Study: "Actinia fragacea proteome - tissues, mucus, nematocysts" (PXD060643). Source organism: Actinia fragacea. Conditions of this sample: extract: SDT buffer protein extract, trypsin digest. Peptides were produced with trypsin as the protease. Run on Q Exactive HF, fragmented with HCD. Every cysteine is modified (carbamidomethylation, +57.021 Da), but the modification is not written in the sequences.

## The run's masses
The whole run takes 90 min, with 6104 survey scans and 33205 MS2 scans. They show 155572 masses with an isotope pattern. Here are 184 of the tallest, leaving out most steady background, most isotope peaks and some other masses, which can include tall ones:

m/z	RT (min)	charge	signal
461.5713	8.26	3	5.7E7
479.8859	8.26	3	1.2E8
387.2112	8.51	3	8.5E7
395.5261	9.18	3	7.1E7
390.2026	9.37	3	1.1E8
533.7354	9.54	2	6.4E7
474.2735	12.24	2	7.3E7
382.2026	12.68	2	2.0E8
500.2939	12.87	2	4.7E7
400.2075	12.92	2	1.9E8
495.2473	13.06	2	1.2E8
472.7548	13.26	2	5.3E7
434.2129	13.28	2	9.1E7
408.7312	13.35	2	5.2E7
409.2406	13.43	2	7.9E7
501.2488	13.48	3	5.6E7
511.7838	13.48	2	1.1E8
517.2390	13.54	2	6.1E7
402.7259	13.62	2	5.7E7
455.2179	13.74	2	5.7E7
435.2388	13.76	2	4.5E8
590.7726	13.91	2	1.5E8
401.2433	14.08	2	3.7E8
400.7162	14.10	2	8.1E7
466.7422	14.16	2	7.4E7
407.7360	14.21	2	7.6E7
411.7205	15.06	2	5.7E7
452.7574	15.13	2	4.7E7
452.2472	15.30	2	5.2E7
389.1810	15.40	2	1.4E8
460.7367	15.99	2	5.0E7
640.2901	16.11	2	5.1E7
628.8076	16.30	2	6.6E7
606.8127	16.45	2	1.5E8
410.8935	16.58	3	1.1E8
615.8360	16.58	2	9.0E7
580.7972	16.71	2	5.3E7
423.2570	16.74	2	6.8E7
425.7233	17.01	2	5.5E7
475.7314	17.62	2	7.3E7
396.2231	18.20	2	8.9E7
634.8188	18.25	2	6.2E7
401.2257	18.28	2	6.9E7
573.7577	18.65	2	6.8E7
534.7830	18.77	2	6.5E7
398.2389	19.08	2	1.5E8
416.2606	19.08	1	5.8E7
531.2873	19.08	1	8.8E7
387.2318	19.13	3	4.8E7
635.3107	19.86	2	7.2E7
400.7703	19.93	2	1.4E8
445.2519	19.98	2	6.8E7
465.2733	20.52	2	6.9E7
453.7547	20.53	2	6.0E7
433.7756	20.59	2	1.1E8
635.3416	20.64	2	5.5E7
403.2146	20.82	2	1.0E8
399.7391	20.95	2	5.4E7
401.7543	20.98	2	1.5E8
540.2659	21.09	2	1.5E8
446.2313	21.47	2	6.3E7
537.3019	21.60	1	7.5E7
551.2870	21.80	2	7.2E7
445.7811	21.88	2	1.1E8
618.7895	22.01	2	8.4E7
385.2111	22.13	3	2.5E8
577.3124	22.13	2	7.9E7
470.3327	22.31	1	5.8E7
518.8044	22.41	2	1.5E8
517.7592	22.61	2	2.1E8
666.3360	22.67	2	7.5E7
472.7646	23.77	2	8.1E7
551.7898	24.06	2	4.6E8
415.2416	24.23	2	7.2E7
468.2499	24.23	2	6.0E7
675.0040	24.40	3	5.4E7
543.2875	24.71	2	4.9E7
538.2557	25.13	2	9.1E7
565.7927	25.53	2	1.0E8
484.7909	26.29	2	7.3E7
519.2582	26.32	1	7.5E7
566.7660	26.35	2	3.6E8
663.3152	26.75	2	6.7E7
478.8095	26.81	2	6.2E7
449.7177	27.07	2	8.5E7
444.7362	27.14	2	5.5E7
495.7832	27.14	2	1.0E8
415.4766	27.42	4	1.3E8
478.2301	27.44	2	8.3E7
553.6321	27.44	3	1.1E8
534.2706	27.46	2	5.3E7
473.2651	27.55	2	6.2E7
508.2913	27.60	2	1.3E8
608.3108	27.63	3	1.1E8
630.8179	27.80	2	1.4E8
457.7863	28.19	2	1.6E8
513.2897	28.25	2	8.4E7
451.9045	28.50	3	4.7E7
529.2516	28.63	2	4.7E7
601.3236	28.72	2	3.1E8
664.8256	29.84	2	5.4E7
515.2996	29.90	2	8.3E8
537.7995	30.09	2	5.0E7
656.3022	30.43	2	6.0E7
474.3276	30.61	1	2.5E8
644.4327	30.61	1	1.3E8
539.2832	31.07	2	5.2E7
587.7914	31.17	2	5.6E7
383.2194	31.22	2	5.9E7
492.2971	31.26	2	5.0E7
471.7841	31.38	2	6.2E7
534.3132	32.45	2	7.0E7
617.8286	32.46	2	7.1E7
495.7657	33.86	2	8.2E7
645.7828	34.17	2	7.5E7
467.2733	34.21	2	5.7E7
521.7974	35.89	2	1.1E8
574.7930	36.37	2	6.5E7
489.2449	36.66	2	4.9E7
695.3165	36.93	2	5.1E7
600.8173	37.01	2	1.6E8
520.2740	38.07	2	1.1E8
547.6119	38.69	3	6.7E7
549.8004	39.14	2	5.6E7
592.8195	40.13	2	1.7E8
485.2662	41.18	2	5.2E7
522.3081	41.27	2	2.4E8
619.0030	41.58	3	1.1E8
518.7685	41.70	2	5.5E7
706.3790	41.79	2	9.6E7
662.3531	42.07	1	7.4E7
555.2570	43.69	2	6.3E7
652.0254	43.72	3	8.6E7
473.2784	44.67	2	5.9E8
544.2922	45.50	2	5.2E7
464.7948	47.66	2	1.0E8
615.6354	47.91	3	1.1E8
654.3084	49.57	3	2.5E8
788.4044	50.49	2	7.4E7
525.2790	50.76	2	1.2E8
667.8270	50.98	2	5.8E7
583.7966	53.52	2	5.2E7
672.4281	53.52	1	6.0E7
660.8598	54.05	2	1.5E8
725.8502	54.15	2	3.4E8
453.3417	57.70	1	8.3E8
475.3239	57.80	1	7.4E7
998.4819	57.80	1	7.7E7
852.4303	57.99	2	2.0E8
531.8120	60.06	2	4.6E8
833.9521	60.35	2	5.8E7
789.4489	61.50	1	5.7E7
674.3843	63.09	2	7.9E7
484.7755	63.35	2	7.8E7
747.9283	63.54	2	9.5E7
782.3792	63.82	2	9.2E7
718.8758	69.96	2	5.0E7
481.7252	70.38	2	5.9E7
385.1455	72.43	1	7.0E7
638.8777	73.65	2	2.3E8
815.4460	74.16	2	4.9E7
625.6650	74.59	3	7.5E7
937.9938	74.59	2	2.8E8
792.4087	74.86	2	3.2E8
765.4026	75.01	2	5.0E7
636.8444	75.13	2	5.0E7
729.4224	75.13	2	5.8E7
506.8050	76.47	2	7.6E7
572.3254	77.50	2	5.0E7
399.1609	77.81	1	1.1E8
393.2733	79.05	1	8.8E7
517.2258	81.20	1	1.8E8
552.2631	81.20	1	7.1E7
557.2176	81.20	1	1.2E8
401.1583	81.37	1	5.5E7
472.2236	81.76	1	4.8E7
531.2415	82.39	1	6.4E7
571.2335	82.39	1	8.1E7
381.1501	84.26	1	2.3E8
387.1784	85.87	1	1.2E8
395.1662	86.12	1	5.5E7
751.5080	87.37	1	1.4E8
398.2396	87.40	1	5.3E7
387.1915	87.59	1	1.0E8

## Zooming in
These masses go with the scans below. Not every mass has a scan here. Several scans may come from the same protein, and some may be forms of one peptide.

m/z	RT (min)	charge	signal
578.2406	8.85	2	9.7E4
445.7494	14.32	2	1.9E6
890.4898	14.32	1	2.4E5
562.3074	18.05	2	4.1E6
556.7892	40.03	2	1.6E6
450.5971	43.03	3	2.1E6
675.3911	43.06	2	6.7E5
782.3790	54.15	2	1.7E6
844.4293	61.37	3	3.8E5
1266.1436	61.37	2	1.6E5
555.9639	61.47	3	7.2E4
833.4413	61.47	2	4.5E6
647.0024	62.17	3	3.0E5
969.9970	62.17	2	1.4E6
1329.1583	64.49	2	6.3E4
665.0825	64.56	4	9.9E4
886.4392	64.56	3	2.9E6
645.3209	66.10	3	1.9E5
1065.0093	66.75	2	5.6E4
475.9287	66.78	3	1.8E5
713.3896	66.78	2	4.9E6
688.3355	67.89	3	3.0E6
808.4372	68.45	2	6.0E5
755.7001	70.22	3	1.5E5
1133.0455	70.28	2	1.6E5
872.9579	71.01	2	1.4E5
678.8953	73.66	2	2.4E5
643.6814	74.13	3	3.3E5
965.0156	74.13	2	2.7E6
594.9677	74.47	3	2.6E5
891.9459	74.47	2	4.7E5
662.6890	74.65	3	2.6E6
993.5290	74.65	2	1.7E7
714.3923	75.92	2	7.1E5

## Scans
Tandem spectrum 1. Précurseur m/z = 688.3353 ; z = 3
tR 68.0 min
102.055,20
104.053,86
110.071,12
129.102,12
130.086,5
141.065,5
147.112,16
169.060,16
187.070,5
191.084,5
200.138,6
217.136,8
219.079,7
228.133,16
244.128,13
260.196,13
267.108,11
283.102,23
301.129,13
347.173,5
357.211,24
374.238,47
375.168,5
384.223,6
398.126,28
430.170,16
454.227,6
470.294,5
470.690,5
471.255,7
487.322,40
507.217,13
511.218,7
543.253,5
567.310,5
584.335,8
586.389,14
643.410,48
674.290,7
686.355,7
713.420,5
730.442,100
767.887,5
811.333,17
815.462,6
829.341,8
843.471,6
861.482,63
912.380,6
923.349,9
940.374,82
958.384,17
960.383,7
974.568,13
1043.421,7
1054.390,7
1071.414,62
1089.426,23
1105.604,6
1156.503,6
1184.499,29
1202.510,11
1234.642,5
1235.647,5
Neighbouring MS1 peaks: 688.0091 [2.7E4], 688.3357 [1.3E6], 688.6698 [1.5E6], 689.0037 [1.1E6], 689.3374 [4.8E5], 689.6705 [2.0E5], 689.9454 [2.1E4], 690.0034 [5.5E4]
Matched peaks:
* 730.442 = y7
* 104.053 = M immonium
* 940.374 = b8-H2O
* 861.482 = y8
* 1071.414 = b9-H2O
* 643.410 = y6
* 374.238 = y3
* 487.322 = y4
* 1184.499 = b10-H2O
* 398.126 = b4-H2O
* 357.211 = y3-NH3
* 1089.426 = b9
* 283.102 = b3-H2O
* 102.055 = a1
* 958.384 = b8
* 811.333 = b7-H2O
* 147.112 = y1
* 430.170 = YHE internal
* 228.133 = IN internal
* 169.060 = b2-H2O
* 586.389 = y5
* 260.196 = y2
* 974.568 = y9
* 301.129 = YH internal
* 244.128 = SGV internal
* 129.102 = y1-H2O
* 110.071 = H immonium
* 1202.510 = b10
* 267.108 = HE internal
* 829.341 = b7
* 219.079 = MS internal
* 686.355 = y12++
* 1105.604 = y10
* 200.138 = IN-CO internal
* 843.471 = y8-H2O
* 384.223 = GVIN internal
* 1235.647 = y11 iso1
* 191.084 = MS-CO internal
* 187.070 = b2
* 470.690 = b8-H2O++
* 130.086 = y1-NH3
* 1234.642 = y11
* 470.294 = y4-NH3
* 767.887 = y13++
* 375.168 = MSGV internal
* 543.253 = LYHE internal
* 713.420 = y7-NH3
Peptide matches:
  EGNDLYHEMIMSGVINLK	99%
Protein: ATP synthase subunit beta (LOC116305101, A0A6P8IV21, Actinia tenebrosa)

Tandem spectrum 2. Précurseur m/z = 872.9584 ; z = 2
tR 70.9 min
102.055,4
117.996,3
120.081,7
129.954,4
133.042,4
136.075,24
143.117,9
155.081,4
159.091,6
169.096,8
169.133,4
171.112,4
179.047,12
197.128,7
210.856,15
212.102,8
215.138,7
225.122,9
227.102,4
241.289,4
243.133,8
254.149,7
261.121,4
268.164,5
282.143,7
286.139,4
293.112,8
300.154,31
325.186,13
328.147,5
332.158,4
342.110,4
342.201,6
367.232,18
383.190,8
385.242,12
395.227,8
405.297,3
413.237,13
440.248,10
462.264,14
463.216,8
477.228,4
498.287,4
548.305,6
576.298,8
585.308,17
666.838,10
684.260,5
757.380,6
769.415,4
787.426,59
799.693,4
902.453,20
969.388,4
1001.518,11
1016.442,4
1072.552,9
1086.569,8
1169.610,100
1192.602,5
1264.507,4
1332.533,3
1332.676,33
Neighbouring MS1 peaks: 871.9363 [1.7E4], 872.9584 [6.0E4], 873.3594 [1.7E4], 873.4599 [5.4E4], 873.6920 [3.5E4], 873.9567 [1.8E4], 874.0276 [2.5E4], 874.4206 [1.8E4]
Matched peaks:
* 1169.610 = y11
* 787.426 = y7
* 1332.676 = y12
* 300.154 = b3
* 136.075 = Y immonium
* 902.453 = y8
* 585.308 = y11++
* 462.264 = y4
* 413.237 = b4
* 385.242 = a4
* 1001.518 = y9
* 666.838 = y12++
* 225.122 = b2-H2O
* 1072.552 = y10
* 143.117 = LG-CO internal
* 169.096 = PA internal
* 395.227 = b4-H2O
* 383.190 = PAVD internal
* 576.298 = b5
* 243.133 = b2
* 215.138 = a2
* 282.143 = b3-H2O
* 548.305 = a5
* 268.164 = PAV internal
* 261.121 = YP internal
* 332.158 = YPA internal
* 102.055 = a1
* 171.112 = LG internal
* 769.415 = y7-H2O
* 286.139 = AVD internal
Peptide matches:
  ELGIYPAVDPLDSISR	99%
Protein: ATP synthase subunit beta (LOC116305101, A0A6P8IV21, Actinia tenebrosa)

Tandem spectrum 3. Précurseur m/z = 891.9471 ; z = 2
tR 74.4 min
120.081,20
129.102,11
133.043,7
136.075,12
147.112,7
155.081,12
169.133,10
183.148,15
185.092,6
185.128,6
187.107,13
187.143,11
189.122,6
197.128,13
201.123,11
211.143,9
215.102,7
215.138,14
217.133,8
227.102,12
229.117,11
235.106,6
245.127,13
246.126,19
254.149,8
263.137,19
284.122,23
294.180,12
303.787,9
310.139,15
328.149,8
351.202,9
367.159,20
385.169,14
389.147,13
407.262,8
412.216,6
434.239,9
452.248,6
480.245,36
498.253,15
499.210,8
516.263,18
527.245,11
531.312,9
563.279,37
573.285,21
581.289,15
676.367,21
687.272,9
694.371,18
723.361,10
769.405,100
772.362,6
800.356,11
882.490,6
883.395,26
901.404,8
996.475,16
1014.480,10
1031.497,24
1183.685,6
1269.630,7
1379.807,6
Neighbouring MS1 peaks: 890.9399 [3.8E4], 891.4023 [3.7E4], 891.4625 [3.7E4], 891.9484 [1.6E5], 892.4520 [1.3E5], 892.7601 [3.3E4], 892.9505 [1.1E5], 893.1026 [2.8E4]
Matched peaks:
* 769.405 = y8
* 480.245 = PVGPE internal
* 883.395 = b9-H2O
* 284.122 = GPE internal
* 573.285 = y6
* 246.126 = a2
* 516.263 = y5
* 996.475 = b10-H2O
* 498.253 = y5-H2O
* 581.289 = PVGPET internal
* 310.139 = PET-H2O internal
* 385.169 = GPET internal
* 389.147 = b3
* 800.356 = b8
* 1014.480 = b10
* 687.272 = b7
* 351.202 = PVGP internal
* 328.149 = PET internal
* 901.404 = b9
* 254.149 = PVG internal
* 133.043 = a1
* 882.490 = y9
* 772.362 = a8
* 189.122 = y2
Peptide matches:
  CIDSGGPITIPVGPETLG	90%
Protein: ATP synthase subunit beta (LOC116305101, A0A6P8IV21, Actinia tenebrosa)

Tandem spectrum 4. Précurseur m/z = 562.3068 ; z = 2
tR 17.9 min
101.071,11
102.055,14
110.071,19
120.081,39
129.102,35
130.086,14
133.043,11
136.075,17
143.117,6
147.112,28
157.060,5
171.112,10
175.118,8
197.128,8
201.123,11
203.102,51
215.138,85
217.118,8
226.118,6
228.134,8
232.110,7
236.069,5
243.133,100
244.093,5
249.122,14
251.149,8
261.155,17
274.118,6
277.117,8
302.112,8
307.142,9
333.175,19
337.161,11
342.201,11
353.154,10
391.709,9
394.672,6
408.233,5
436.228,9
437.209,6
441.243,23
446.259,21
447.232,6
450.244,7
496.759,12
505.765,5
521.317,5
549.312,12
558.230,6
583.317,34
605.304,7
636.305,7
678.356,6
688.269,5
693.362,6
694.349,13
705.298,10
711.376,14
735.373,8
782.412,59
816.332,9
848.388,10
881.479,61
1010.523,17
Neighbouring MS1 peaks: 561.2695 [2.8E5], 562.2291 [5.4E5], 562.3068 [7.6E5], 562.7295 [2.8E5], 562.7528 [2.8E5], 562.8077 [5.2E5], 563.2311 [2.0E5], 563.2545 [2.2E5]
Matched peaks:
* 243.133 = b2
* 215.138 = a2
* 881.479 = y8
* 782.412 = y7
* 129.102 = y1-H2O
* 583.317 = y5
* 147.112 = y1
* 441.243 = y8++
* 446.259 = y4
* 110.071 = H immonium
* 333.175 = y3
* 1010.523 = y9
* 102.055 = E immonium
* 130.086 = y1-NH3
* 711.376 = y6
* 694.349 = y6-NH3
* 496.759 = y9-H2O++
* 337.161 = AQH internal
* 101.071 = Q immonium
* 342.201 = b3
* 171.112 = VA internal
* 436.228 = VAQH internal
* 391.709 = y7++
* 251.149 = HL internal
* 450.244 = AQHL internal
* 678.356 = b6
* 437.209 = HLGE internal
* 143.117 = VA-CO internal
* 693.362 = y6-H2O
* 505.765 = y9++
Peptide matches:
  LEVAQHLGEK	99%
Protein: ATP synthase subunit beta (LOC116305101, A0A6P8IV21, Actinia tenebrosa)

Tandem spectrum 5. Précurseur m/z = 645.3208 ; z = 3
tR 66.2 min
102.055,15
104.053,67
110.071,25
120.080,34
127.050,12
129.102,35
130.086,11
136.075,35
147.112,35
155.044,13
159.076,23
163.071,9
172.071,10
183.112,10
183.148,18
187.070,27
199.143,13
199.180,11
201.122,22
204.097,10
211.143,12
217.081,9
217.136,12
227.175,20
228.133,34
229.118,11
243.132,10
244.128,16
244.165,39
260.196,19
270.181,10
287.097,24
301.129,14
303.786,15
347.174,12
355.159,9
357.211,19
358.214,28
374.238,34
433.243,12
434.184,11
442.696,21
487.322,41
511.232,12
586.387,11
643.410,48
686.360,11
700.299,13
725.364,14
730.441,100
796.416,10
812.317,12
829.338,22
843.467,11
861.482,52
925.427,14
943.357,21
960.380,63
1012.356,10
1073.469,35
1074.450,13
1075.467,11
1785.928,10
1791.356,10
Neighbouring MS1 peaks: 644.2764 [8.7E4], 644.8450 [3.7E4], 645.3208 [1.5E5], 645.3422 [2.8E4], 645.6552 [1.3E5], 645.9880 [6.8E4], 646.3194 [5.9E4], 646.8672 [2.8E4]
Compared with scan 1, the neutral mass is about 129.04 Da lighter. The peaks in common include scan 1's y2, y3, y4, y5, y6, y7, y8 and y12++. Moved by the same mass: scan 1's b7 to 700.299 (b6 here), b8 to 829.338 (b7 here), b9 to 960.380 (b8 here), b10 to 1073.469 (b9 here).
Matched peaks:
* 730.441 = y7
* 104.053 = M immonium
* 960.380 = b8
* 861.482 = y8
* 643.410 = y6
* 487.322 = y4
* 244.165 = y4++
* 147.112 = y1
* 1073.469 = b9
* 129.102 = y1-H2O
* 136.075 = Y immonium
* 228.133 = IN internal
* 374.238 = y3
* 110.071 = H immonium
* 287.097 = b3
* 201.122 = DL-CO internal
* 829.338 = b7
* 943.357 = b8-NH3
* 260.196 = y2
* 357.211 = y3-NH3
* 244.128 = SGV internal
* 102.055 = E immonium
* 301.129 = YH internal
* 155.044 = b2-NH3
* 700.299 = b6
* 812.317 = b7-NH3
* 511.232 = HEMI internal
* 843.467 = y8-H2O
* 586.387 = y5
* 229.118 = DL internal
* 686.360 = y12++
* 130.086 = y1-NH3
* 270.181 = GVI internal
* 172.071 = b2
Peptide matches:
  GNDLYHEMIMSGVINLK	99%
Protein: ATP synthase subunit beta (LOC116305101, A0A6P8IV21, Actinia tenebrosa)

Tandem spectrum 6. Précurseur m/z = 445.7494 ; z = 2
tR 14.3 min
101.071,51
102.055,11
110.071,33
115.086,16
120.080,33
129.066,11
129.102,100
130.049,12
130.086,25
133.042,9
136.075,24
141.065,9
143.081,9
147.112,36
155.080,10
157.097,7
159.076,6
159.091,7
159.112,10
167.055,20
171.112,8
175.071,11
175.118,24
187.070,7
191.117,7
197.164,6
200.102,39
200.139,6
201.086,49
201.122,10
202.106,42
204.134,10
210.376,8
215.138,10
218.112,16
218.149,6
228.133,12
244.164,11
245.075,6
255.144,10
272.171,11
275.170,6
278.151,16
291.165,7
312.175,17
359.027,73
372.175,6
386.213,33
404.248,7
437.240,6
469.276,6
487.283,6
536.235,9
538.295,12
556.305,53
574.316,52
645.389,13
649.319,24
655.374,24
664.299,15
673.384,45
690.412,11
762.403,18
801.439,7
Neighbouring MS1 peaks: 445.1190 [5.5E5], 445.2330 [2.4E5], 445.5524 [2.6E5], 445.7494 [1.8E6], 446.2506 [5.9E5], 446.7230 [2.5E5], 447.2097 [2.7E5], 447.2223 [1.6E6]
Matched peaks:
* 556.305 = b6-H2O
* 574.316 = b6
* 101.071 = Q immonium
* 201.086 = y2-NH3
* 673.384 = b7
* 200.102 = y2-H2O
* 655.374 = b7-H2O
* 762.403 = y8
* 218.112 = y2
* 645.389 = a7
* 255.144 = b3-H2O
* 801.439 = b8
* 469.276 = b5-H2O
* 487.283 = b5
* 437.240 = precursor-NH3++
Peptide matches:
  KGSITSVQA	99%
Protein: ATP synthase subunit beta (LOC116305101, A0A6P8IV21, Actinia tenebrosa)

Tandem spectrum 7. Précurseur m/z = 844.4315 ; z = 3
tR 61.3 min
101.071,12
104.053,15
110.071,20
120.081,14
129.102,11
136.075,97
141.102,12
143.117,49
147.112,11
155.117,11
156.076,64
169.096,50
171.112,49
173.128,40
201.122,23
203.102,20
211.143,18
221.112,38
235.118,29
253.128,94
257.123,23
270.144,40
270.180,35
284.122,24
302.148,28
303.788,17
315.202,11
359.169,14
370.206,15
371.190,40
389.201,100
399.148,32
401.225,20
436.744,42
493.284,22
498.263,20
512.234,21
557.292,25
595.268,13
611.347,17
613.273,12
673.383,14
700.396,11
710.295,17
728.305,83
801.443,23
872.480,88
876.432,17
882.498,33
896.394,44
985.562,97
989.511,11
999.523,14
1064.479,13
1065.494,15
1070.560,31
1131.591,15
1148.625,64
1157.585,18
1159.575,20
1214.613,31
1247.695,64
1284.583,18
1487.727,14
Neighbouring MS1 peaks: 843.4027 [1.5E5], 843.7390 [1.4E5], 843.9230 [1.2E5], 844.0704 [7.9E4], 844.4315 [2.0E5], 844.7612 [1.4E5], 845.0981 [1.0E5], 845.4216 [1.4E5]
Matched peaks:
* 389.201 = y4
* 136.075 = Y immonium
* 985.562 = b10
* 872.480 = b9
* 1247.695 = b12
* 1148.625 = b11
* 169.096 = b2-NH3
* 436.744 = b9++
* 270.144 = PAT internal
* 371.190 = y4-H2O
* 173.128 = SI-CO internal
* 221.112 = y2
* 399.148 = PADD internal
* 557.292 = y6
* 284.122 = PAD internal
* 801.443 = b8
* 201.122 = SI internal
* 493.284 = b10++
* 512.234 = PADDL internal
* 203.102 = y2-H2O
* 401.225 = b8++
* 1284.583 = y13
* 1131.591 = b11-NH3
* 673.383 = b7
* 101.071 = Q immonium
Peptide matches:
  KGSITSVQAIYVPADDLTDPAPATT	90%
Protein: ATP synthase subunit beta (LOC116305101, A0A6P8IV21, Actinia tenebrosa)

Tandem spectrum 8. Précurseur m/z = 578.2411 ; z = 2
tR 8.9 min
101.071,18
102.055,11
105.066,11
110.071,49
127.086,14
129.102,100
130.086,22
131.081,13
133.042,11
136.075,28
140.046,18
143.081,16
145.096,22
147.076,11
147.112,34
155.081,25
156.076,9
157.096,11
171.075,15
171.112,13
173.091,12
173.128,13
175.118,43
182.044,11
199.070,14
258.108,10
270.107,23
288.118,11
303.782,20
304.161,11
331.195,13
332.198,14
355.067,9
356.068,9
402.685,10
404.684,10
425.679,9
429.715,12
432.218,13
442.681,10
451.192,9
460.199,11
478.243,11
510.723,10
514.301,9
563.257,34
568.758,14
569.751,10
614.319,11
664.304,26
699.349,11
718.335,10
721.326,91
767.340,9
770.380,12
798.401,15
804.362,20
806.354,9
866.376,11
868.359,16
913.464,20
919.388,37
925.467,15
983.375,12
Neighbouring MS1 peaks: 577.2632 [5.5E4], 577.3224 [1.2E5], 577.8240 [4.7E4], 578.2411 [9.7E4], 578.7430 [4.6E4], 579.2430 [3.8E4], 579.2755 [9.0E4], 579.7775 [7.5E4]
Matched peaks:
* 721.326 = y6
* 175.118 = y1
* 919.388 = y8-CH4SO
* 563.257 = y4
* 664.304 = y5
* 155.081 = b2-H2O
* 270.107 = b3-H2O
* 145.096 = a2
* 804.362 = y7-CH4SO
* 101.071 = Q immonium
* 868.359 = y7
* 432.218 = y3
* 173.091 = b2
* 102.055 = E immonium
* 304.161 = y2
* 288.118 = b3
* 425.679 = y7-H2O++
Peptide matches:
  ATDM(+15.99)GTMQER	99%
Protein: ATP synthase subunit beta (LOC116305101, A0A6P8IV21, Actinia tenebrosa)

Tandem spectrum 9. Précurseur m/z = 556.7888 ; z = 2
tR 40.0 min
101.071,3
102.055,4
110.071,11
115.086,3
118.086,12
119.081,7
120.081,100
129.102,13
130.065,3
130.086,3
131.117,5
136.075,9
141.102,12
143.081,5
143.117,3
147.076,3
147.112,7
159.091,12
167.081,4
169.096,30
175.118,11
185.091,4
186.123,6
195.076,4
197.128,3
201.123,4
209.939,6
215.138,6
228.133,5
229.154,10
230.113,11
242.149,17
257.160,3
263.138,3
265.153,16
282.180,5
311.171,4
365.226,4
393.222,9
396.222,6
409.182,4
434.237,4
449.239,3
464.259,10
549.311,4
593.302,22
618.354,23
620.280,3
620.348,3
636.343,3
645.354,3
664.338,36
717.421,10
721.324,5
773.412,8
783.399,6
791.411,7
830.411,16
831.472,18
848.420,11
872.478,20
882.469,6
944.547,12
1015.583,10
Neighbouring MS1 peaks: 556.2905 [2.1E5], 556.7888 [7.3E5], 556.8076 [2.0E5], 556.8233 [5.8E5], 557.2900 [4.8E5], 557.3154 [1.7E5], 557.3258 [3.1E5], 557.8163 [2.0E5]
Matched peaks:
* 120.081 = F immonium
* 664.338 = b7
* 169.096 = AP internal
* 593.302 = b6
* 830.411 = b9-H2O
* 265.153 = y2
* 141.102 = AP-CO internal
* 118.086 = y1
* 848.420 = b9
* 110.071 = H immonium
* 464.259 = b5
* 393.222 = b4
* 143.081 = b2
* 409.182 = HAEA internal
* 167.081 = PS-H2O internal
* 365.226 = a4
* 102.055 = E immonium
* 185.091 = PS internal
* 115.086 = a2
* 636.343 = a7
* 449.239 = y4
Peptide matches:
  AAIHAEAPSFV	99%
Protein: ATP synthase subunit beta (LOC116305101, A0A6P8IV21, Actinia tenebrosa)

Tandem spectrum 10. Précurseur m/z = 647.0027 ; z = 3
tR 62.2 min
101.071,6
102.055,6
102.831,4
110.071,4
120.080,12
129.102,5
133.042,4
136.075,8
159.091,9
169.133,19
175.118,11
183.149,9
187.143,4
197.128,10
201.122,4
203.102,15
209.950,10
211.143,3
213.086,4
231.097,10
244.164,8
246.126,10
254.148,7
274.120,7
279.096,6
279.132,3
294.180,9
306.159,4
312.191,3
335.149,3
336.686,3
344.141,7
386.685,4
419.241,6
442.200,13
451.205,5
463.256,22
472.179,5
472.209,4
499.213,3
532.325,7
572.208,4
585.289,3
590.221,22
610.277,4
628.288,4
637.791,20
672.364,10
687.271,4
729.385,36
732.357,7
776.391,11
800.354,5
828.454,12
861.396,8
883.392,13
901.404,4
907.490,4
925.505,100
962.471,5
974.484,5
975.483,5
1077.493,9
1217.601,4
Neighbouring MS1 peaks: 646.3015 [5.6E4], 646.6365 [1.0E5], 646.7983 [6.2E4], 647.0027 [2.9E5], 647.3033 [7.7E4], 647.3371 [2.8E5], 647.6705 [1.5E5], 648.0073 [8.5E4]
Relative to scan 3, the neutral mass is about 156.11 Da heavier. Recurring here: that scan's b7, b8 and b9. Moved by the same mass: scan 3's y5 to 672.364 (y6 here), y6 to 729.385 (y7 here), y8 to 925.505 (y9 here).
Matched peaks:
* 925.505 = y9
* 729.385 = y7
* 463.256 = y9++
* 590.221 = b6
* 169.133 = PV-CO internal
* 203.102 = ET-CO internal
* 883.392 = b9-H2O
* 828.454 = y8
* 175.118 = y1
* 231.097 = ET internal
* 246.126 = a2
* 672.364 = y6
* 197.128 = PV internal
* 294.180 = PIT-H2O internal
* 183.149 = PI-CO internal
* 254.148 = PVG internal
* 274.120 = b2
* 102.055 = E immonium
* 800.354 = b8
* 133.042 = a1
* 901.404 = b9
* 572.208 = b6-H2O
* 213.086 = ET-H2O internal
* 687.271 = b7
* 907.490 = y9-H2O
* 211.143 = PI internal
* 336.686 = y6++
* 312.191 = PIT internal
Peptide matches:
  CIDSGGPITIPVGPETLGR	99%
Protein: ATP synthase subunit beta (LOC116305101, A0A6P8IV21, Actinia tenebrosa)

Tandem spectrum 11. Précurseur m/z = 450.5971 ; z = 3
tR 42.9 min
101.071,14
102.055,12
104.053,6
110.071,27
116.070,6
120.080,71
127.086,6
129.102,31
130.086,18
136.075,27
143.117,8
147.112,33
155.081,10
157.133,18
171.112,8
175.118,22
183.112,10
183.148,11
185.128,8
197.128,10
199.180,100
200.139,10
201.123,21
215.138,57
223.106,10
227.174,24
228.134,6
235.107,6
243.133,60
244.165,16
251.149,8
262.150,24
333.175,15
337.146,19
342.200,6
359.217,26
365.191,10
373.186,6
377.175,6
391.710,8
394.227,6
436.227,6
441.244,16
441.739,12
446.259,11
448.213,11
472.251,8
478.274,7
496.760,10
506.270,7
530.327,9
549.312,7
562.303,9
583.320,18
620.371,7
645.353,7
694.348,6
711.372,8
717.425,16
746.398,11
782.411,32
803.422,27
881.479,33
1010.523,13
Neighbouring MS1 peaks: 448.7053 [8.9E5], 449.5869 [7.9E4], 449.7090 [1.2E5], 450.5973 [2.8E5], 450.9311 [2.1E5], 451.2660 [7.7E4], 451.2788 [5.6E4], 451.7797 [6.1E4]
Against scan 4, the neutral mass is about 226.17 Da heavier. Shared peaks include scan 4's y4, y5, y6, y7, y7++, y8, y8++ and y9.
Matched peaks:
* 199.180 = a2
* 881.479 = y8
* 147.112 = y1
* 782.411 = y7
* 129.102 = y1-H2O
* 110.071 = H immonium
* 227.174 = b2
* 583.320 = y5
* 130.086 = y1-NH3
* 441.244 = y8++
* 333.175 = y3
* 101.071 = Q immonium
* 1010.523 = y9
* 102.055 = E immonium
* 446.259 = y4
* 496.760 = y9-H2O++
* 562.303 = y10++
* 711.372 = y6
* 391.710 = y7++
* 342.200 = LEV internal
* 694.348 = y6-NH3
* 436.227 = VAQH internal
Peptide matches:
  LILEVAQHLGEK	99%
Protein: ATP synthase subunit beta (LOC116305101, A0A6P8IV21, Actinia tenebrosa)

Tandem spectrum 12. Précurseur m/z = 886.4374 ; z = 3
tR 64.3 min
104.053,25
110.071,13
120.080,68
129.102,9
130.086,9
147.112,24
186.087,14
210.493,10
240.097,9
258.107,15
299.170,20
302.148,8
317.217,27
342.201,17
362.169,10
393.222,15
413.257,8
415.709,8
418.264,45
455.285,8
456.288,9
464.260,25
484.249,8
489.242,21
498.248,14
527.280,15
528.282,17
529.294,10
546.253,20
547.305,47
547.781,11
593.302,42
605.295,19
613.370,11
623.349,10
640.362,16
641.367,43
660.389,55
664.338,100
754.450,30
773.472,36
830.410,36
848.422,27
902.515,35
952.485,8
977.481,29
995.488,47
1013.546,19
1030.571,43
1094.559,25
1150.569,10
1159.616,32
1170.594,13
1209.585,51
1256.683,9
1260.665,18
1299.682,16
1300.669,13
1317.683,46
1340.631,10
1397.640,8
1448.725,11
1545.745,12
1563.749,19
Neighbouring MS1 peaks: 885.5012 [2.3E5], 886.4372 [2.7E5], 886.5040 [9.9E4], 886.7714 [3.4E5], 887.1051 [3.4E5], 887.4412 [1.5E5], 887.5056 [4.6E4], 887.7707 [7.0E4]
Compared with scan 9, the neutral mass is about 1544.73 Da heavier. Recurring here: scan 9's b4, b5, b6, b7 and b9.
Matched peaks:
* 664.338 = b7
* 120.080 = F immonium
* 660.389 = y6
* 1209.585 = b12
* 547.305 = y5
* 995.488 = b10
* 1317.683 = y12
* 418.264 = y4
* 1030.571 = y9
* 593.302 = b6
* 830.410 = b9-H2O
* 773.472 = y7
* 902.515 = y8
* 1159.616 = y10
* 977.481 = b10-H2O
* 317.217 = y3
* 848.422 = b9
* 104.053 = M immonium
* 464.260 = b5
* 1094.559 = b11
* 147.112 = y1
* 489.242 = b10-H2O++
* 546.253 = PSFVD internal
* 605.295 = b12++
* 1563.749 = y14
* 1013.546 = y9-NH3
* 1260.665 = y11
* 1299.682 = y12-H2O
* 258.107 = EQ internal
* 393.222 = b4
* 498.248 = b10++
* 110.071 = H immonium
* 1545.745 = y14-H2O
* 1448.725 = y13
* 547.781 = b11++
* 529.294 = y5-H2O
* 1340.631 = b13
* 362.169 = FVD internal
* 130.086 = y1-NH3
* 240.097 = EQ-H2O internal
* 129.102 = y1-H2O
* 415.709 = b9-H2O++
* 1397.640 = b14
Peptide matches:
  AAIHAEAPSFVDMGTEQEILETGIK	99%
Protein: ATP synthase subunit beta (LOC116305101, A0A6P8IV21, Actinia tenebrosa)

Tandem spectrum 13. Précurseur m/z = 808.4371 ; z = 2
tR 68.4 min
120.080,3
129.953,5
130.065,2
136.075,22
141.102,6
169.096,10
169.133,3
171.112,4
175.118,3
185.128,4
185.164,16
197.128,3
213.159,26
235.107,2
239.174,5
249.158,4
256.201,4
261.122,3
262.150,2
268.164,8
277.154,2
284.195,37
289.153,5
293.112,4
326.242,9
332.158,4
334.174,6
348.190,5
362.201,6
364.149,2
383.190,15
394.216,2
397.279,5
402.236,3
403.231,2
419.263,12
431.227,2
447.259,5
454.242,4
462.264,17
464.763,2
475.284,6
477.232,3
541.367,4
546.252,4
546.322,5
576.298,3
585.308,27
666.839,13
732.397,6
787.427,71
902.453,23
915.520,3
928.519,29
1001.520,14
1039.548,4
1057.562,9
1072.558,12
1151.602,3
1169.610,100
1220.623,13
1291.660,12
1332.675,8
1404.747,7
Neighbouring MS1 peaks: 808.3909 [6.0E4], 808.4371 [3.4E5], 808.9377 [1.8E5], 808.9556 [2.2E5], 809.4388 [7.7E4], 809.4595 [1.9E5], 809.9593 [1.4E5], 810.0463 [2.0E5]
Compared with scan 2, the neutral mass is about 129.04 Da lighter. Shared peaks include scan 2's y7, y8, y9, y10, y11, y11++, y12 and y12++. Shifted by that mass: scan 2's b3 to 171.112 (b2 here), b4 to 284.195 (b3 here), b5 to 447.259 (b4 here).
Matched peaks:
* 1169.610 = y11
* 787.427 = y7
* 284.195 = b3
* 585.308 = y11++
* 902.453 = y8
* 136.075 = Y immonium
* 462.264 = y4
* 383.190 = PAVD internal
* 1001.520 = y9
* 666.839 = y12++
* 1072.558 = y10
* 419.263 = a4
* 169.096 = PA internal
* 1332.675 = y12
* 268.164 = PAV internal
* 334.174 = GIY internal
* 141.102 = PA-CO internal
* 447.259 = b4
* 249.158 = IY-CO internal
* 171.112 = b2
* 256.201 = a3
* 332.158 = YPA internal
* 261.122 = YP internal
* 175.118 = y1
* 576.298 = y11-H2O++
* 1151.602 = y11-H2O
* 394.216 = y7++
* 277.154 = IY internal
* 431.227 = GIYP internal
* 262.150 = y2
Peptide matches:
  LGIYPAVDPLDSISR	99%
Protein: ATP synthase subunit beta (LOC116305101, A0A6P8IV21, Actinia tenebrosa)

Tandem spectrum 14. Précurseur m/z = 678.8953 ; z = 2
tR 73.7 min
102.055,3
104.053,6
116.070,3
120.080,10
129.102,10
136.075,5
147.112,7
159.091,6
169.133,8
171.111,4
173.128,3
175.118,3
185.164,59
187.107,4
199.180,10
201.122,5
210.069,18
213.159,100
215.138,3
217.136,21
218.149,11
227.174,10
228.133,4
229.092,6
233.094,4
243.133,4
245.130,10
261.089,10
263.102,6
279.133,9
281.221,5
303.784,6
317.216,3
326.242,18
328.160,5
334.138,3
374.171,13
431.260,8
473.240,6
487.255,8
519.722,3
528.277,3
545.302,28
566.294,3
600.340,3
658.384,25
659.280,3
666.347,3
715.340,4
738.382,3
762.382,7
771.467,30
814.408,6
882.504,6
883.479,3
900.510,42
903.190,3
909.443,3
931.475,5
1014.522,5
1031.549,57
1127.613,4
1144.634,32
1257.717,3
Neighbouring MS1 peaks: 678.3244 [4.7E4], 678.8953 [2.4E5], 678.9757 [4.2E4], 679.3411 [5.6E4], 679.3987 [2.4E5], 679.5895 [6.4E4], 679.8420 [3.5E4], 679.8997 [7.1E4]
Matched peaks:
* 213.159 = b2
* 185.164 = a2
* 1031.549 = y9
* 900.510 = y8
* 1144.634 = y10
* 771.467 = y7
* 545.302 = y5
* 658.384 = y6
* 217.136 = IM-CO internal
* 326.242 = b3
* 374.171 = IME internal
* 218.149 = y2
* 245.130 = IM internal
* 227.174 = LI internal
* 199.180 = LI-CO internal
* 261.089 = ME internal
* 129.102 = y1-H2O
* 487.255 = LIME internal
* 431.260 = y4
* 147.112 = y1
* 882.504 = y8-H2O
* 229.092 = NN internal
* 104.053 = M immonium
* 328.160 = NNV internal
* 201.122 = y2-NH3
* 1014.522 = y9-NH3
* 243.133 = EL internal
* 228.133 = IN internal
* 233.094 = ME-CO internal
* 171.111 = VA internal
* 1127.613 = y10-NH3
* 215.138 = EL-CO internal
* 1257.717 = y11
* 883.479 = y8-NH3
* 317.216 = y3
* 528.277 = y5-NH3
* 102.055 = E immonium
Peptide matches:
  VLIMELINNVAK	99%
Protein: ATP synthase subunit beta (LOC116305101, A0A6P8IV21, Actinia tenebrosa)

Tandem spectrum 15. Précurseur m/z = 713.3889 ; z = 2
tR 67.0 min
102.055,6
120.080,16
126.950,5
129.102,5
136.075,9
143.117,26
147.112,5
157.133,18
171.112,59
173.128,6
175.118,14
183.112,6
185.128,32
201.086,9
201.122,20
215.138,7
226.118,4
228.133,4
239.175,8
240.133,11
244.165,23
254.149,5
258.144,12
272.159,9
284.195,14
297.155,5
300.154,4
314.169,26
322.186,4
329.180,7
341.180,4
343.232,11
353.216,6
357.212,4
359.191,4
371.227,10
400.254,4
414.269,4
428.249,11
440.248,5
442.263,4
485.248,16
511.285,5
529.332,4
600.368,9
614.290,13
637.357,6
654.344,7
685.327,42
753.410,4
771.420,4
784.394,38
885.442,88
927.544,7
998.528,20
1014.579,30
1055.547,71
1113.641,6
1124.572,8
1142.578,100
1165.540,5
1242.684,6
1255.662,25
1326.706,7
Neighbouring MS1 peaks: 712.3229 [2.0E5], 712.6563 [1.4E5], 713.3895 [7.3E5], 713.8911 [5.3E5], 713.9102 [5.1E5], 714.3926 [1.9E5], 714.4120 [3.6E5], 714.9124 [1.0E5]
Matched peaks:
* 1142.578 = y10
* 885.442 = y7
* 1055.547 = y9
* 171.112 = b2
* 685.327 = y5
* 784.394 = y6
* 185.128 = AL internal
* 143.117 = a2
* 1255.662 = y11
* 998.528 = y8
* 201.122 = LS internal
* 157.133 = AL-CO internal
* 120.080 = F immonium
* 485.248 = y3
* 175.118 = y1
* 284.195 = b3
* 614.290 = y4
* 258.144 = LSG internal
* 240.133 = LSG-H2O internal
* 428.249 = b5
* 343.232 = a4
* 371.227 = b4
* 201.086 = AE internal
* 136.075 = Y immonium
* 272.159 = ALS internal
* 1124.572 = y10-H2O
* 329.180 = ALSG internal
* 215.138 = LT internal
* 1326.706 = y12
* 183.112 = LS-H2O internal
* 173.128 = LS-CO internal
* 353.216 = b4-H2O
* 102.055 = E immonium
* 254.149 = ALS-H2O internal
* 300.154 = VAE internal
* 400.254 = a5
* 322.186 = y2
* 359.191 = SGLT internal
Peptide matches:
  VALSGLTVAEYFR	99%
Protein: ATP synthase subunit beta (LOC116305101, A0A6P8IV21, Actinia tenebrosa)

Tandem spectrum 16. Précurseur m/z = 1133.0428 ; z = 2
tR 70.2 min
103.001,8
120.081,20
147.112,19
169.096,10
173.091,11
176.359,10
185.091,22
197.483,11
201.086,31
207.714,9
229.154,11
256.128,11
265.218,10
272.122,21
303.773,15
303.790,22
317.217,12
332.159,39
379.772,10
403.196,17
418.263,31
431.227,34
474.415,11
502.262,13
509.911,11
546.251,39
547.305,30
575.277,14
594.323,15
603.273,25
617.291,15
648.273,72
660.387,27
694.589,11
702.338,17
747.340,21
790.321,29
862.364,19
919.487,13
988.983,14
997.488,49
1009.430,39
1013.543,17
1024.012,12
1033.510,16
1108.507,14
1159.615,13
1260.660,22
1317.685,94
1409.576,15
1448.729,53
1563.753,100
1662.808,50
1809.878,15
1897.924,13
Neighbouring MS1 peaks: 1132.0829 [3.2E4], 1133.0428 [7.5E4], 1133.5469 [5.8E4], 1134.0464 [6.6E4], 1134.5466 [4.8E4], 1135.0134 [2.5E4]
Against scan 12, the neutral mass is about 392.22 Da lighter. Recurring here: that scan's y4, y5, y6, y10, y11, y12, y13 and y14. Moved by the same mass: scan 12's b6 to 201.086 (b2 here), b7 to 272.122 (b3 here), b10 to 603.273 (b6 here), b11 to 702.338 (b7 here).
Matched peaks:
* 1563.753 = y14
* 1317.685 = y12
* 1448.729 = y13
* 1662.808 = y15
* 997.488 = y18++
* 546.251 = PSFVD internal
* 332.159 = PSF internal
* 431.227 = PSFV internal
* 418.263 = y4
* 201.086 = b2
* 547.305 = y5
* 660.387 = y6
* 603.273 = b6
* 1260.660 = y11
* 185.091 = PS internal
* 272.122 = b3
* 120.081 = F immonium
* 147.112 = y1
* 403.196 = APSF internal
* 702.338 = b7
* 1013.543 = y9-NH3
* 1809.878 = y16
* 988.983 = y18-NH3++
* 575.277 = a6
* 1159.615 = y10
* 317.217 = y3
* 256.128 = APS internal
* 173.091 = a2
* 169.096 = AP internal
Peptide matches:
  AEAPSFVDMGTEQEILETGIK	99%
Protein: ATP synthase subunit beta (LOC116305101, A0A6P8IV21, Actinia tenebrosa)

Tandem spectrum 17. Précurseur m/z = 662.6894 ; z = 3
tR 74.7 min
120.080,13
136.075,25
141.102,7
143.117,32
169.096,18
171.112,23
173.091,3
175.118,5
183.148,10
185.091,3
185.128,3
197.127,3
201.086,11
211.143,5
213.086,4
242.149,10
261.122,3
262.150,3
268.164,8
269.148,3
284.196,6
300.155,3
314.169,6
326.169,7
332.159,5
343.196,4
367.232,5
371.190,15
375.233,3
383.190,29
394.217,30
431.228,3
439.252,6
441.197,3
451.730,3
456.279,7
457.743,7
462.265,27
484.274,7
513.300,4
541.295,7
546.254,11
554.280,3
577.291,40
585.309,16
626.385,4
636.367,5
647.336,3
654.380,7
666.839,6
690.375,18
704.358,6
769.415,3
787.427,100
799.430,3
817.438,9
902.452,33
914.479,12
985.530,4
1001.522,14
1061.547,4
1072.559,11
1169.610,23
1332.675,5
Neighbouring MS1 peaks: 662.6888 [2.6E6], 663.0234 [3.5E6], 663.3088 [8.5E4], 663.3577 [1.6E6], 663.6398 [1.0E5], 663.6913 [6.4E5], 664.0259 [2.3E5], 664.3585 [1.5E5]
Against scan 2, the neutral mass is about 241.14 Da heavier. The peaks in common include that scan's y7, y8, y9, y10, y11, y11++, y12 and y12++. Moved by the same mass: that scan's b2 to 484.274 (b5 here), b3 to 541.295 (b6 here), b4 to 654.380 (b7 here), b5 to 817.438 (b8 here).
Matched peaks:
* 787.427 = y7
* 577.291 = y5
* 902.452 = y8
* 143.117 = a2
* 394.217 = y7++
* 383.190 = PAVD internal
* 462.265 = y4
* 136.075 = Y immonium
* 1169.610 = y11
* 171.112 = b2
* 690.375 = y6
* 169.096 = PA internal
* 585.309 = y11++
* 371.190 = b4
* 1001.522 = y9
* 201.086 = AE internal
* 1072.559 = y10
* 183.148 = PL-CO internal
* 242.149 = b3
* 817.438 = b8
* 268.164 = PAV internal
* 541.295 = b6
* 456.279 = a5
* 326.169 = DPL internal
* 484.274 = b5
* 654.380 = b7
* 141.102 = PA-CO internal
* 666.839 = y12++
* 314.169 = IAE internal
* 284.196 = LGI internal
* 211.143 = PL internal
* 636.367 = b7-H2O
* 175.118 = y1
* 332.159 = YPA internal
* 1332.675 = y12
* 985.530 = b10
* 343.196 = a4
* 626.385 = a7
* 213.086 = DP internal
* 513.300 = a6
* 451.730 = y8++
* 262.150 = y2
* 441.197 = DPLD internal
* 185.091 = DP-CO internal
* 300.155 = ELG internal
* 261.122 = YP internal
* 769.415 = y7-H2O
* 375.233 = y3
* 799.430 = b8-H2O
* 173.091 = AE-CO internal
* 431.228 = GIYP internal
* 185.128 = IA internal
Peptide matches:
  GIAELGIYPAVDPLDSISR	99%
Protein: ATP synthase subunit beta (LOC116305101, A0A6P8IV21, Actinia tenebrosa)

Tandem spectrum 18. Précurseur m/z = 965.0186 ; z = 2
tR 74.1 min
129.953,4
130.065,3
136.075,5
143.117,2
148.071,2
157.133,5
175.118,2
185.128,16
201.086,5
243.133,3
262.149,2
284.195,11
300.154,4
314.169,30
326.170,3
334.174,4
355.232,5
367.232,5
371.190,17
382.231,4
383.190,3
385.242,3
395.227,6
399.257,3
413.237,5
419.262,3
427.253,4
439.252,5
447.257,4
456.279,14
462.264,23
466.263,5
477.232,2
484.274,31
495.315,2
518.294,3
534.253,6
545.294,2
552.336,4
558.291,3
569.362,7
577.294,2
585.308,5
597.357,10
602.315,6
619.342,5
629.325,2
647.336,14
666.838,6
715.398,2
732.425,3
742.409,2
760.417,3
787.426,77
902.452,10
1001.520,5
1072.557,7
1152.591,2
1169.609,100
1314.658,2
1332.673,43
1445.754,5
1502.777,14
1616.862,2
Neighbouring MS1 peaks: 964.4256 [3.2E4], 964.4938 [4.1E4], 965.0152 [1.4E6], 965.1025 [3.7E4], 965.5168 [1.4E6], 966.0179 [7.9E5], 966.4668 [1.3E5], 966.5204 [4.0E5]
Relative to scan 17, the neutral mass is about 57.02 Da lighter. The peaks in common include scan 17's y7, y8, y9, y10, y11, y11++, y12 and y12++. Shifted by that mass: scan 17's b3 to 185.128 (b2 here), b4 to 314.169 (b3 here), b5 to 427.253 (b4 here), b6 to 484.274 (b5 here), b7 to 597.357 (b6 here).
Matched peaks:
* 1169.609 = y11
* 787.426 = y7
* 1332.673 = y12
* 484.274 = b5
* 314.169 = b3
* 462.264 = y4
* 371.190 = AELG internal
* 185.128 = b2
* 456.279 = a5
* 1502.777 = y14
* 284.195 = LGI internal
* 902.452 = y8
* 597.357 = b6
* 1072.557 = y10
* 569.362 = a6
* 666.838 = y12++
* 1445.754 = y13
* 201.086 = AE internal
* 585.308 = y11++
* 136.075 = Y immonium
* 466.263 = b5-H2O
* 157.133 = a2
* 413.237 = ELGI internal
* 1001.520 = y9
* 300.154 = ELG internal
* 334.174 = GIY internal
* 427.253 = b4
* 447.257 = LGIY internal
* 383.190 = PAVD internal
* 399.257 = a4
* 732.425 = a7
* 326.170 = DPL internal
* 243.133 = EL internal
* 760.417 = b7
* 1314.658 = y12-H2O
* 175.118 = y1
* 577.294 = y5
* 1152.591 = y11-NH3
* 742.409 = b7-H2O
* 262.149 = y2
Peptide matches:
  IAELGIYPAVDPLDSISR	99%
Protein: ATP synthase subunit beta (LOC116305101, A0A6P8IV21, Actinia tenebrosa)

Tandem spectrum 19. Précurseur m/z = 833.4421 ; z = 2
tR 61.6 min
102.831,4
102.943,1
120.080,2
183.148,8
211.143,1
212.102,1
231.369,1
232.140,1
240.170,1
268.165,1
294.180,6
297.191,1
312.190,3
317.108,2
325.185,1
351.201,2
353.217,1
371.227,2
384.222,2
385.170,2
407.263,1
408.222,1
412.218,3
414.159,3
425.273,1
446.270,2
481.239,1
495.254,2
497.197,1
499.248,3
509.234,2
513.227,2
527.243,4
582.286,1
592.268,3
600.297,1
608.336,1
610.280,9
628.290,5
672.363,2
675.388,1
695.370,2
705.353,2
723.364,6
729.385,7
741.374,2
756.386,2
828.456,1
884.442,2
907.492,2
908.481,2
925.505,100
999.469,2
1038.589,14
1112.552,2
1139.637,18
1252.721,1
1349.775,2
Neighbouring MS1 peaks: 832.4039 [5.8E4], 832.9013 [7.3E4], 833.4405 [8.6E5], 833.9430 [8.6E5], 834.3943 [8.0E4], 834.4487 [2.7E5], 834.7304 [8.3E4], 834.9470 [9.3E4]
Compared with scan 10, this peptide measures about 273.12 Da lighter. Recurring here: scan 10's y6, y7, y8 and y9. Moved by the same mass: scan 10's b6 to 317.108 (b4 here), b7 to 414.159 (b5 here), b8 to 527.243 (b6 here), b9 to 628.290 (b7 here).
Matched peaks:
* 925.505 = y9
* 1139.637 = y11
* 1038.589 = y10
* 610.280 = b7-H2O
* 183.148 = PI-CO internal
* 729.385 = y7
* 723.364 = b8-H2O
* 294.180 = PIT-H2O internal
* 628.290 = b7
* 527.243 = b6
* 312.190 = PIT internal
* 499.248 = a6
* 414.159 = b5
* 741.374 = b8
* 317.108 = b4
* 672.363 = y6
* 908.481 = y9-NH3
* 351.201 = PVGP internal
* 509.234 = b6-H2O
* 385.170 = GPET internal
* 446.270 = y4
* 1349.775 = y13
* 907.492 = y9-H2O
* 212.102 = GGP internal
* 211.143 = PI internal
* 1252.721 = y12
* 828.456 = y8
* 325.185 = GGPI internal
* 600.297 = a7
* 268.165 = GPI internal
* 232.140 = y2
* 675.388 = y13++
* 425.273 = PITI internal
Peptide matches:
  DSGGPITIPVGPETLGR	99%
Protein: ATP synthase subunit beta (LOC116305101, A0A6P8IV21, Actinia tenebrosa)

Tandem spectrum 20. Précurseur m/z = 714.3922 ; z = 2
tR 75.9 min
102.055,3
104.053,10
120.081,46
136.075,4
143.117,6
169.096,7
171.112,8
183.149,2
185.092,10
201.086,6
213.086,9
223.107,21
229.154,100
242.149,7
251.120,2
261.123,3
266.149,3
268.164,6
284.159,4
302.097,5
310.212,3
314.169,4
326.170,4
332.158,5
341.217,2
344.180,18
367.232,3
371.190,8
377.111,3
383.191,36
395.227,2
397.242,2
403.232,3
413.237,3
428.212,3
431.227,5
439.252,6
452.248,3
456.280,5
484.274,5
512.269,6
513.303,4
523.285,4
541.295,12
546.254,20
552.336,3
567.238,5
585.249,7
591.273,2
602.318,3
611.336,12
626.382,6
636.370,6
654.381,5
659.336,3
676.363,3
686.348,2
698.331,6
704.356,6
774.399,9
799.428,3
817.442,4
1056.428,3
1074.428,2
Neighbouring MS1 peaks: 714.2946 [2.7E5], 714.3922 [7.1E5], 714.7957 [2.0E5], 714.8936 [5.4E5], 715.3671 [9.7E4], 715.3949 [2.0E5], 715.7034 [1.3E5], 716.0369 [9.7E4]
Against scan 17, this peptide measures about 558.28 Da lighter. Recurring here: scan 17's b2, b3, b4, b5, b6, b7 and b8. Moved by the same mass: that scan's y7 to 229.154 (y2 here), y8 to 344.180 (y3 here), y11 to 611.336 (y6 here), y12 to 774.399 (y7 here).
Matched peaks:
* 229.154 = y2
* 383.191 = PAVD internal
* 344.180 = y3
* 541.295 = b6
* 611.336 = y6
* 185.092 = DP-CO internal
* 774.399 = y7
* 213.086 = DP internal
* 371.190 = b4
* 171.112 = b2
* 242.149 = b3
* 169.096 = PA internal
* 201.086 = AE internal
* 143.117 = a2
* 636.370 = b7-H2O
* 626.382 = a7
* 268.164 = PAV internal
* 654.381 = b7
* 456.280 = a5
* 484.274 = b5
* 431.227 = GIYP internal
* 332.158 = YPA internal
* 513.303 = a6
* 314.169 = IAE internal
* 326.170 = y3-H2O
* 817.442 = b8
* 523.285 = b6-H2O
* 136.075 = Y immonium
* 102.055 = E immonium
* 261.123 = YP internal
* 413.237 = ELGI internal
* 799.428 = b8-H2O
Peptide matches:
  GIAELGIYPAVDPL	99%
Protein: ATP synthase subunit beta (LOC116305101, A0A6P8IV21, Actinia tenebrosa)

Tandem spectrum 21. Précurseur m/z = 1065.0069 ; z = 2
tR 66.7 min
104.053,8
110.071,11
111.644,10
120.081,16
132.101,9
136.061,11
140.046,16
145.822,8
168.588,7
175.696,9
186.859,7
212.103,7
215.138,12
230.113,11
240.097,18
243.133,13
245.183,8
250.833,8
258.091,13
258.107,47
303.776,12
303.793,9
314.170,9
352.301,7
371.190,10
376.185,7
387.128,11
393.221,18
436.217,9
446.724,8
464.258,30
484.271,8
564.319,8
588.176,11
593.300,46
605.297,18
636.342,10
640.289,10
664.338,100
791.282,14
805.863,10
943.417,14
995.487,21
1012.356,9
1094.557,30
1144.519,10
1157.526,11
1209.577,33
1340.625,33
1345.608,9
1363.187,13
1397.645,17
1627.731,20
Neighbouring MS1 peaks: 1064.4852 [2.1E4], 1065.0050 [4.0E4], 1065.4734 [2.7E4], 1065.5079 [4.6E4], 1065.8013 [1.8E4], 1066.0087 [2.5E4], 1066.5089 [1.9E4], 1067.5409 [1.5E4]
Compared with scan 12, the neutral mass is about 528.29 Da lighter. Recurring here: that scan's b6, b7, b10, b11, b12, b12++, b13 and b14. Moved by the same mass: that scan's y6 to 132.101 (y1 here), y7 to 245.183 (y2 here).
Matched peaks:
* 664.338 = b7
* 258.107 = EQ internal
* 593.300 = b6
* 1209.577 = b12
* 1340.625 = b13
* 464.258 = b5
* 1094.557 = b11
* 995.487 = b10
* 1627.731 = b16
* 393.221 = b4
* 605.297 = b12++
* 240.097 = EQ-H2O internal
* 1397.645 = b14
* 120.081 = F immonium
* 243.133 = EI internal
* 215.138 = EI-CO internal
* 230.113 = EQ-CO internal
* 110.071 = H immonium
* 371.190 = QEI internal
* 636.342 = a7
* 132.101 = y1
* 245.183 = y2
* 484.271 = y4-H2O
* 104.053 = M immonium
Peptide matches:
  AAIHAEAPSFVDMGTEQEIL	99%
Protein: ATP synthase subunit beta (LOC116305101, A0A6P8IV21, Actinia tenebrosa)

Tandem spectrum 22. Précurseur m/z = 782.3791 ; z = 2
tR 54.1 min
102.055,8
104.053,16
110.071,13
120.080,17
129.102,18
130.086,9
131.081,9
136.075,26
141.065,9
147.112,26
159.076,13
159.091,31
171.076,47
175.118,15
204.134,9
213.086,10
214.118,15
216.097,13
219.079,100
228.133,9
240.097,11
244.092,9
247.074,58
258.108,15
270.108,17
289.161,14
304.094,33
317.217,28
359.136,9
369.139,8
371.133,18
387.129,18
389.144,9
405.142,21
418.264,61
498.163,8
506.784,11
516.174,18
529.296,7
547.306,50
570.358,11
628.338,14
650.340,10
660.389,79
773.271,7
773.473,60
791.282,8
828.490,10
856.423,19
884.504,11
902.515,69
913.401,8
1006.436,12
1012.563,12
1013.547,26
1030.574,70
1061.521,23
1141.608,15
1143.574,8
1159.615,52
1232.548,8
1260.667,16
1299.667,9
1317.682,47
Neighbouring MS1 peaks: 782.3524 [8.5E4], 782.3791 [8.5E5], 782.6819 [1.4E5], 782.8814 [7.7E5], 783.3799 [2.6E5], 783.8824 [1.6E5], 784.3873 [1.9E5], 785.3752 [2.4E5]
Relative to scan 16, the neutral mass is about 701.33 Da lighter. The peaks in common include that scan's y1, y3, y4, y5, y6, y10, y11 and y12.
Matched peaks:
* 219.079 = a2
* 660.389 = y6
* 1030.574 = y9
* 902.515 = y8
* 418.264 = y4
* 773.473 = y7
* 247.074 = b2
* 1159.615 = y10
* 547.306 = y5
* 1317.682 = y12
* 304.094 = b3
* 317.217 = y3
* 147.112 = y1
* 1013.547 = y9-NH3
* 405.142 = b4
* 129.102 = y1-H2O
* 387.129 = b4-H2O
* 516.174 = b5-H2O
* 1260.667 = y11
* 104.053 = M immonium
* 1141.608 = y10-H2O
* 258.108 = EQ internal
* 159.076 = GT internal
* 1012.563 = y9-H2O
* 240.097 = EQ-H2O internal
* 884.504 = y8-H2O
* 506.784 = y9-H2O++
* 650.340 = y12-H2O++
* 130.086 = y1-NH3
* 141.065 = GT-H2O internal
* 131.081 = GT-CO internal
* 1299.667 = y12-H2O
* 102.055 = E immonium
* 791.282 = b7
* 529.296 = y5-H2O
* 773.271 = b7-H2O
Peptide matches:
  DMGTEQEILETGIK	99%
Protein: ATP synthase subunit beta (LOC116305101, A0A6P8IV21, Actinia tenebrosa)

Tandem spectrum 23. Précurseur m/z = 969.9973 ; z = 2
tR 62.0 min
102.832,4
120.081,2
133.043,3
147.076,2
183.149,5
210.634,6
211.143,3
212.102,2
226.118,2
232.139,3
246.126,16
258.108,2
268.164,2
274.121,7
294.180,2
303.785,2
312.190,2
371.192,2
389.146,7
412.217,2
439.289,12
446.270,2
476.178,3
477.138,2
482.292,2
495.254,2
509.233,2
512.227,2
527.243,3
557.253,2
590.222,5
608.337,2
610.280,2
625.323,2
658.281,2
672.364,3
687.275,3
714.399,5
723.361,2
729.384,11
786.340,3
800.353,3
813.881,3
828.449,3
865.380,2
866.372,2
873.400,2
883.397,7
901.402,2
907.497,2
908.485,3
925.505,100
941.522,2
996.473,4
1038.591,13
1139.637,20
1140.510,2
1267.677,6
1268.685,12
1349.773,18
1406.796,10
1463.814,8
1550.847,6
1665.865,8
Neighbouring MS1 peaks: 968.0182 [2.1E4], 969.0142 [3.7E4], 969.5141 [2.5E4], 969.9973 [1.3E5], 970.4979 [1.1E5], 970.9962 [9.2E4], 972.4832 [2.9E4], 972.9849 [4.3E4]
The same neutral mass as scan 10, in a different charge state and at about the same time. Recurring here: that scan's b6, b7, b8, b9, y6, y7, y8 and y9.
Matched peaks:
* 925.505 = y9
* 1139.637 = y11
* 1349.773 = y13
* 246.126 = a2
* 1038.591 = y10
* 729.384 = y7
* 1406.796 = y14
* 1665.865 = y17
* 1463.814 = y15
* 389.146 = b3
* 883.397 = b9-H2O
* 274.121 = b2
* 1550.847 = y16
* 590.222 = b6
* 183.149 = PI-CO internal
* 996.473 = b10-H2O
* 800.353 = b8
* 133.043 = a1
* 687.275 = b7
* 672.364 = y6
* 232.139 = y2
* 908.485 = y9-NH3
* 211.143 = PI internal
* 476.178 = b4
* 828.449 = y8
* 312.190 = PIT internal
* 901.402 = b9
* 446.270 = y4
* 907.497 = y9-H2O
* 294.180 = PIT-H2O internal
* 268.164 = GPI internal
* 212.102 = GGP internal
Peptide matches:
  CIDSGGPITIPVGPETLGR	99%
Protein: ATP synthase subunit beta (LOC116305101, A0A6P8IV21, Actinia tenebrosa)

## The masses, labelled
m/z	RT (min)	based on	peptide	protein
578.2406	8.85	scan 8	ATDM(+15.99)GTMQER	ATP synthase subunit beta (A0A6P8IV21)
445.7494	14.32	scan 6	KGSITSVQA	ATP synthase subunit beta (A0A6P8IV21)
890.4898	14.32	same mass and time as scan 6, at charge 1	KGSITSVQA	ATP synthase subunit beta (A0A6P8IV21)
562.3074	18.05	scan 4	LEVAQHLGEK	ATP synthase subunit beta (A0A6P8IV21)
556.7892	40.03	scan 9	AAIHAEAPSFV	ATP synthase subunit beta (A0A6P8IV21)
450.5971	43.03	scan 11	LILEVAQHLGEK	ATP synthase subunit beta (A0A6P8IV21)
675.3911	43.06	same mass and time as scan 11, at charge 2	LILEVAQHLGEK	ATP synthase subunit beta (A0A6P8IV21)
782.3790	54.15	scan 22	DMGTEQEILETGIK	ATP synthase subunit beta (A0A6P8IV21)
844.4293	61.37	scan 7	KGSITSVQAIYVPADDLTDPAPATT	ATP synthase subunit beta (A0A6P8IV21)
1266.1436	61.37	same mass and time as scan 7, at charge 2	KGSITSVQAIYVPADDLTDPAPATT	ATP synthase subunit beta (A0A6P8IV21)
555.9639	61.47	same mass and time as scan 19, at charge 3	DSGGPITIPVGPETLGR	ATP synthase subunit beta (A0A6P8IV21)
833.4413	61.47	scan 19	DSGGPITIPVGPETLGR	ATP synthase subunit beta (A0A6P8IV21)
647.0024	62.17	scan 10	CIDSGGPITIPVGPETLGR	ATP synthase subunit beta (A0A6P8IV21)
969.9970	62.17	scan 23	CIDSGGPITIPVGPETLGR	ATP synthase subunit beta (A0A6P8IV21)
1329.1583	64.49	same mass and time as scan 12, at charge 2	AAIHAEAPSFVDMGTEQEILETGIK	ATP synthase subunit beta (A0A6P8IV21)
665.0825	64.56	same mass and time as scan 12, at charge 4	AAIHAEAPSFVDMGTEQEILETGIK	ATP synthase subunit beta (A0A6P8IV21)
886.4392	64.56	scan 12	AAIHAEAPSFVDMGTEQEILETGIK	ATP synthase subunit beta (A0A6P8IV21)
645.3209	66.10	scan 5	GNDLYHEMIMSGVINLK	ATP synthase subunit beta (A0A6P8IV21)
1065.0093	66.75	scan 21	AAIHAEAPSFVDMGTEQEIL	ATP synthase subunit beta (A0A6P8IV21)
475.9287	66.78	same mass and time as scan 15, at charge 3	VALSGLTVAEYFR	ATP synthase subunit beta (A0A6P8IV21)
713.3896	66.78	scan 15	VALSGLTVAEYFR	ATP synthase subunit beta (A0A6P8IV21)
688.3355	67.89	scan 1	EGNDLYHEMIMSGVINLK	ATP synthase subunit beta (A0A6P8IV21)
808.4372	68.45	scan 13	LGIYPAVDPLDSISR	ATP synthase subunit beta (A0A6P8IV21)
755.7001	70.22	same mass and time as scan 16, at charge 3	AEAPSFVDMGTEQEILETGIK	ATP synthase subunit beta (A0A6P8IV21)
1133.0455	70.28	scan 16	AEAPSFVDMGTEQEILETGIK	ATP synthase subunit beta (A0A6P8IV21)
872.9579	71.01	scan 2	ELGIYPAVDPLDSISR	ATP synthase subunit beta (A0A6P8IV21)
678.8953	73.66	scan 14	VLIMELINNVAK	ATP synthase subunit beta (A0A6P8IV21)
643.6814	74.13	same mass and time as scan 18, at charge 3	IAELGIYPAVDPLDSISR	ATP synthase subunit beta (A0A6P8IV21)
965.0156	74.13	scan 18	IAELGIYPAVDPLDSISR	ATP synthase subunit beta (A0A6P8IV21)
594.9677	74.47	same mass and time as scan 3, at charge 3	CIDSGGPITIPVGPETLG	ATP synthase subunit beta (A0A6P8IV21)
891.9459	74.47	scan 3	CIDSGGPITIPVGPETLG	ATP synthase subunit beta (A0A6P8IV21)
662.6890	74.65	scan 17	GIAELGIYPAVDPLDSISR	ATP synthase subunit beta (A0A6P8IV21)
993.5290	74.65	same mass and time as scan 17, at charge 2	GIAELGIYPAVDPLDSISR	ATP synthase subunit beta (A0A6P8IV21)
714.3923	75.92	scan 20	GIAELGIYPAVDPL	ATP synthase subunit beta (A0A6P8IV21)

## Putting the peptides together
- Scans 1, 2, 3, 4, 5, 6, 7, 8, 9, 10, 11, 12, 13, 14, 15, 16, 17, 18, 19, 20, 21, 22 and 23: 22 peptides of ATP synthase subunit beta (LOC116305101, A0A6P8IV21, Actinia tenebrosa). These scans cover residues 123-134, 153-171, 192-216, 242-253, 270-287, 310-322, 364-373, 379-403 and 416-434 of its 556 residues.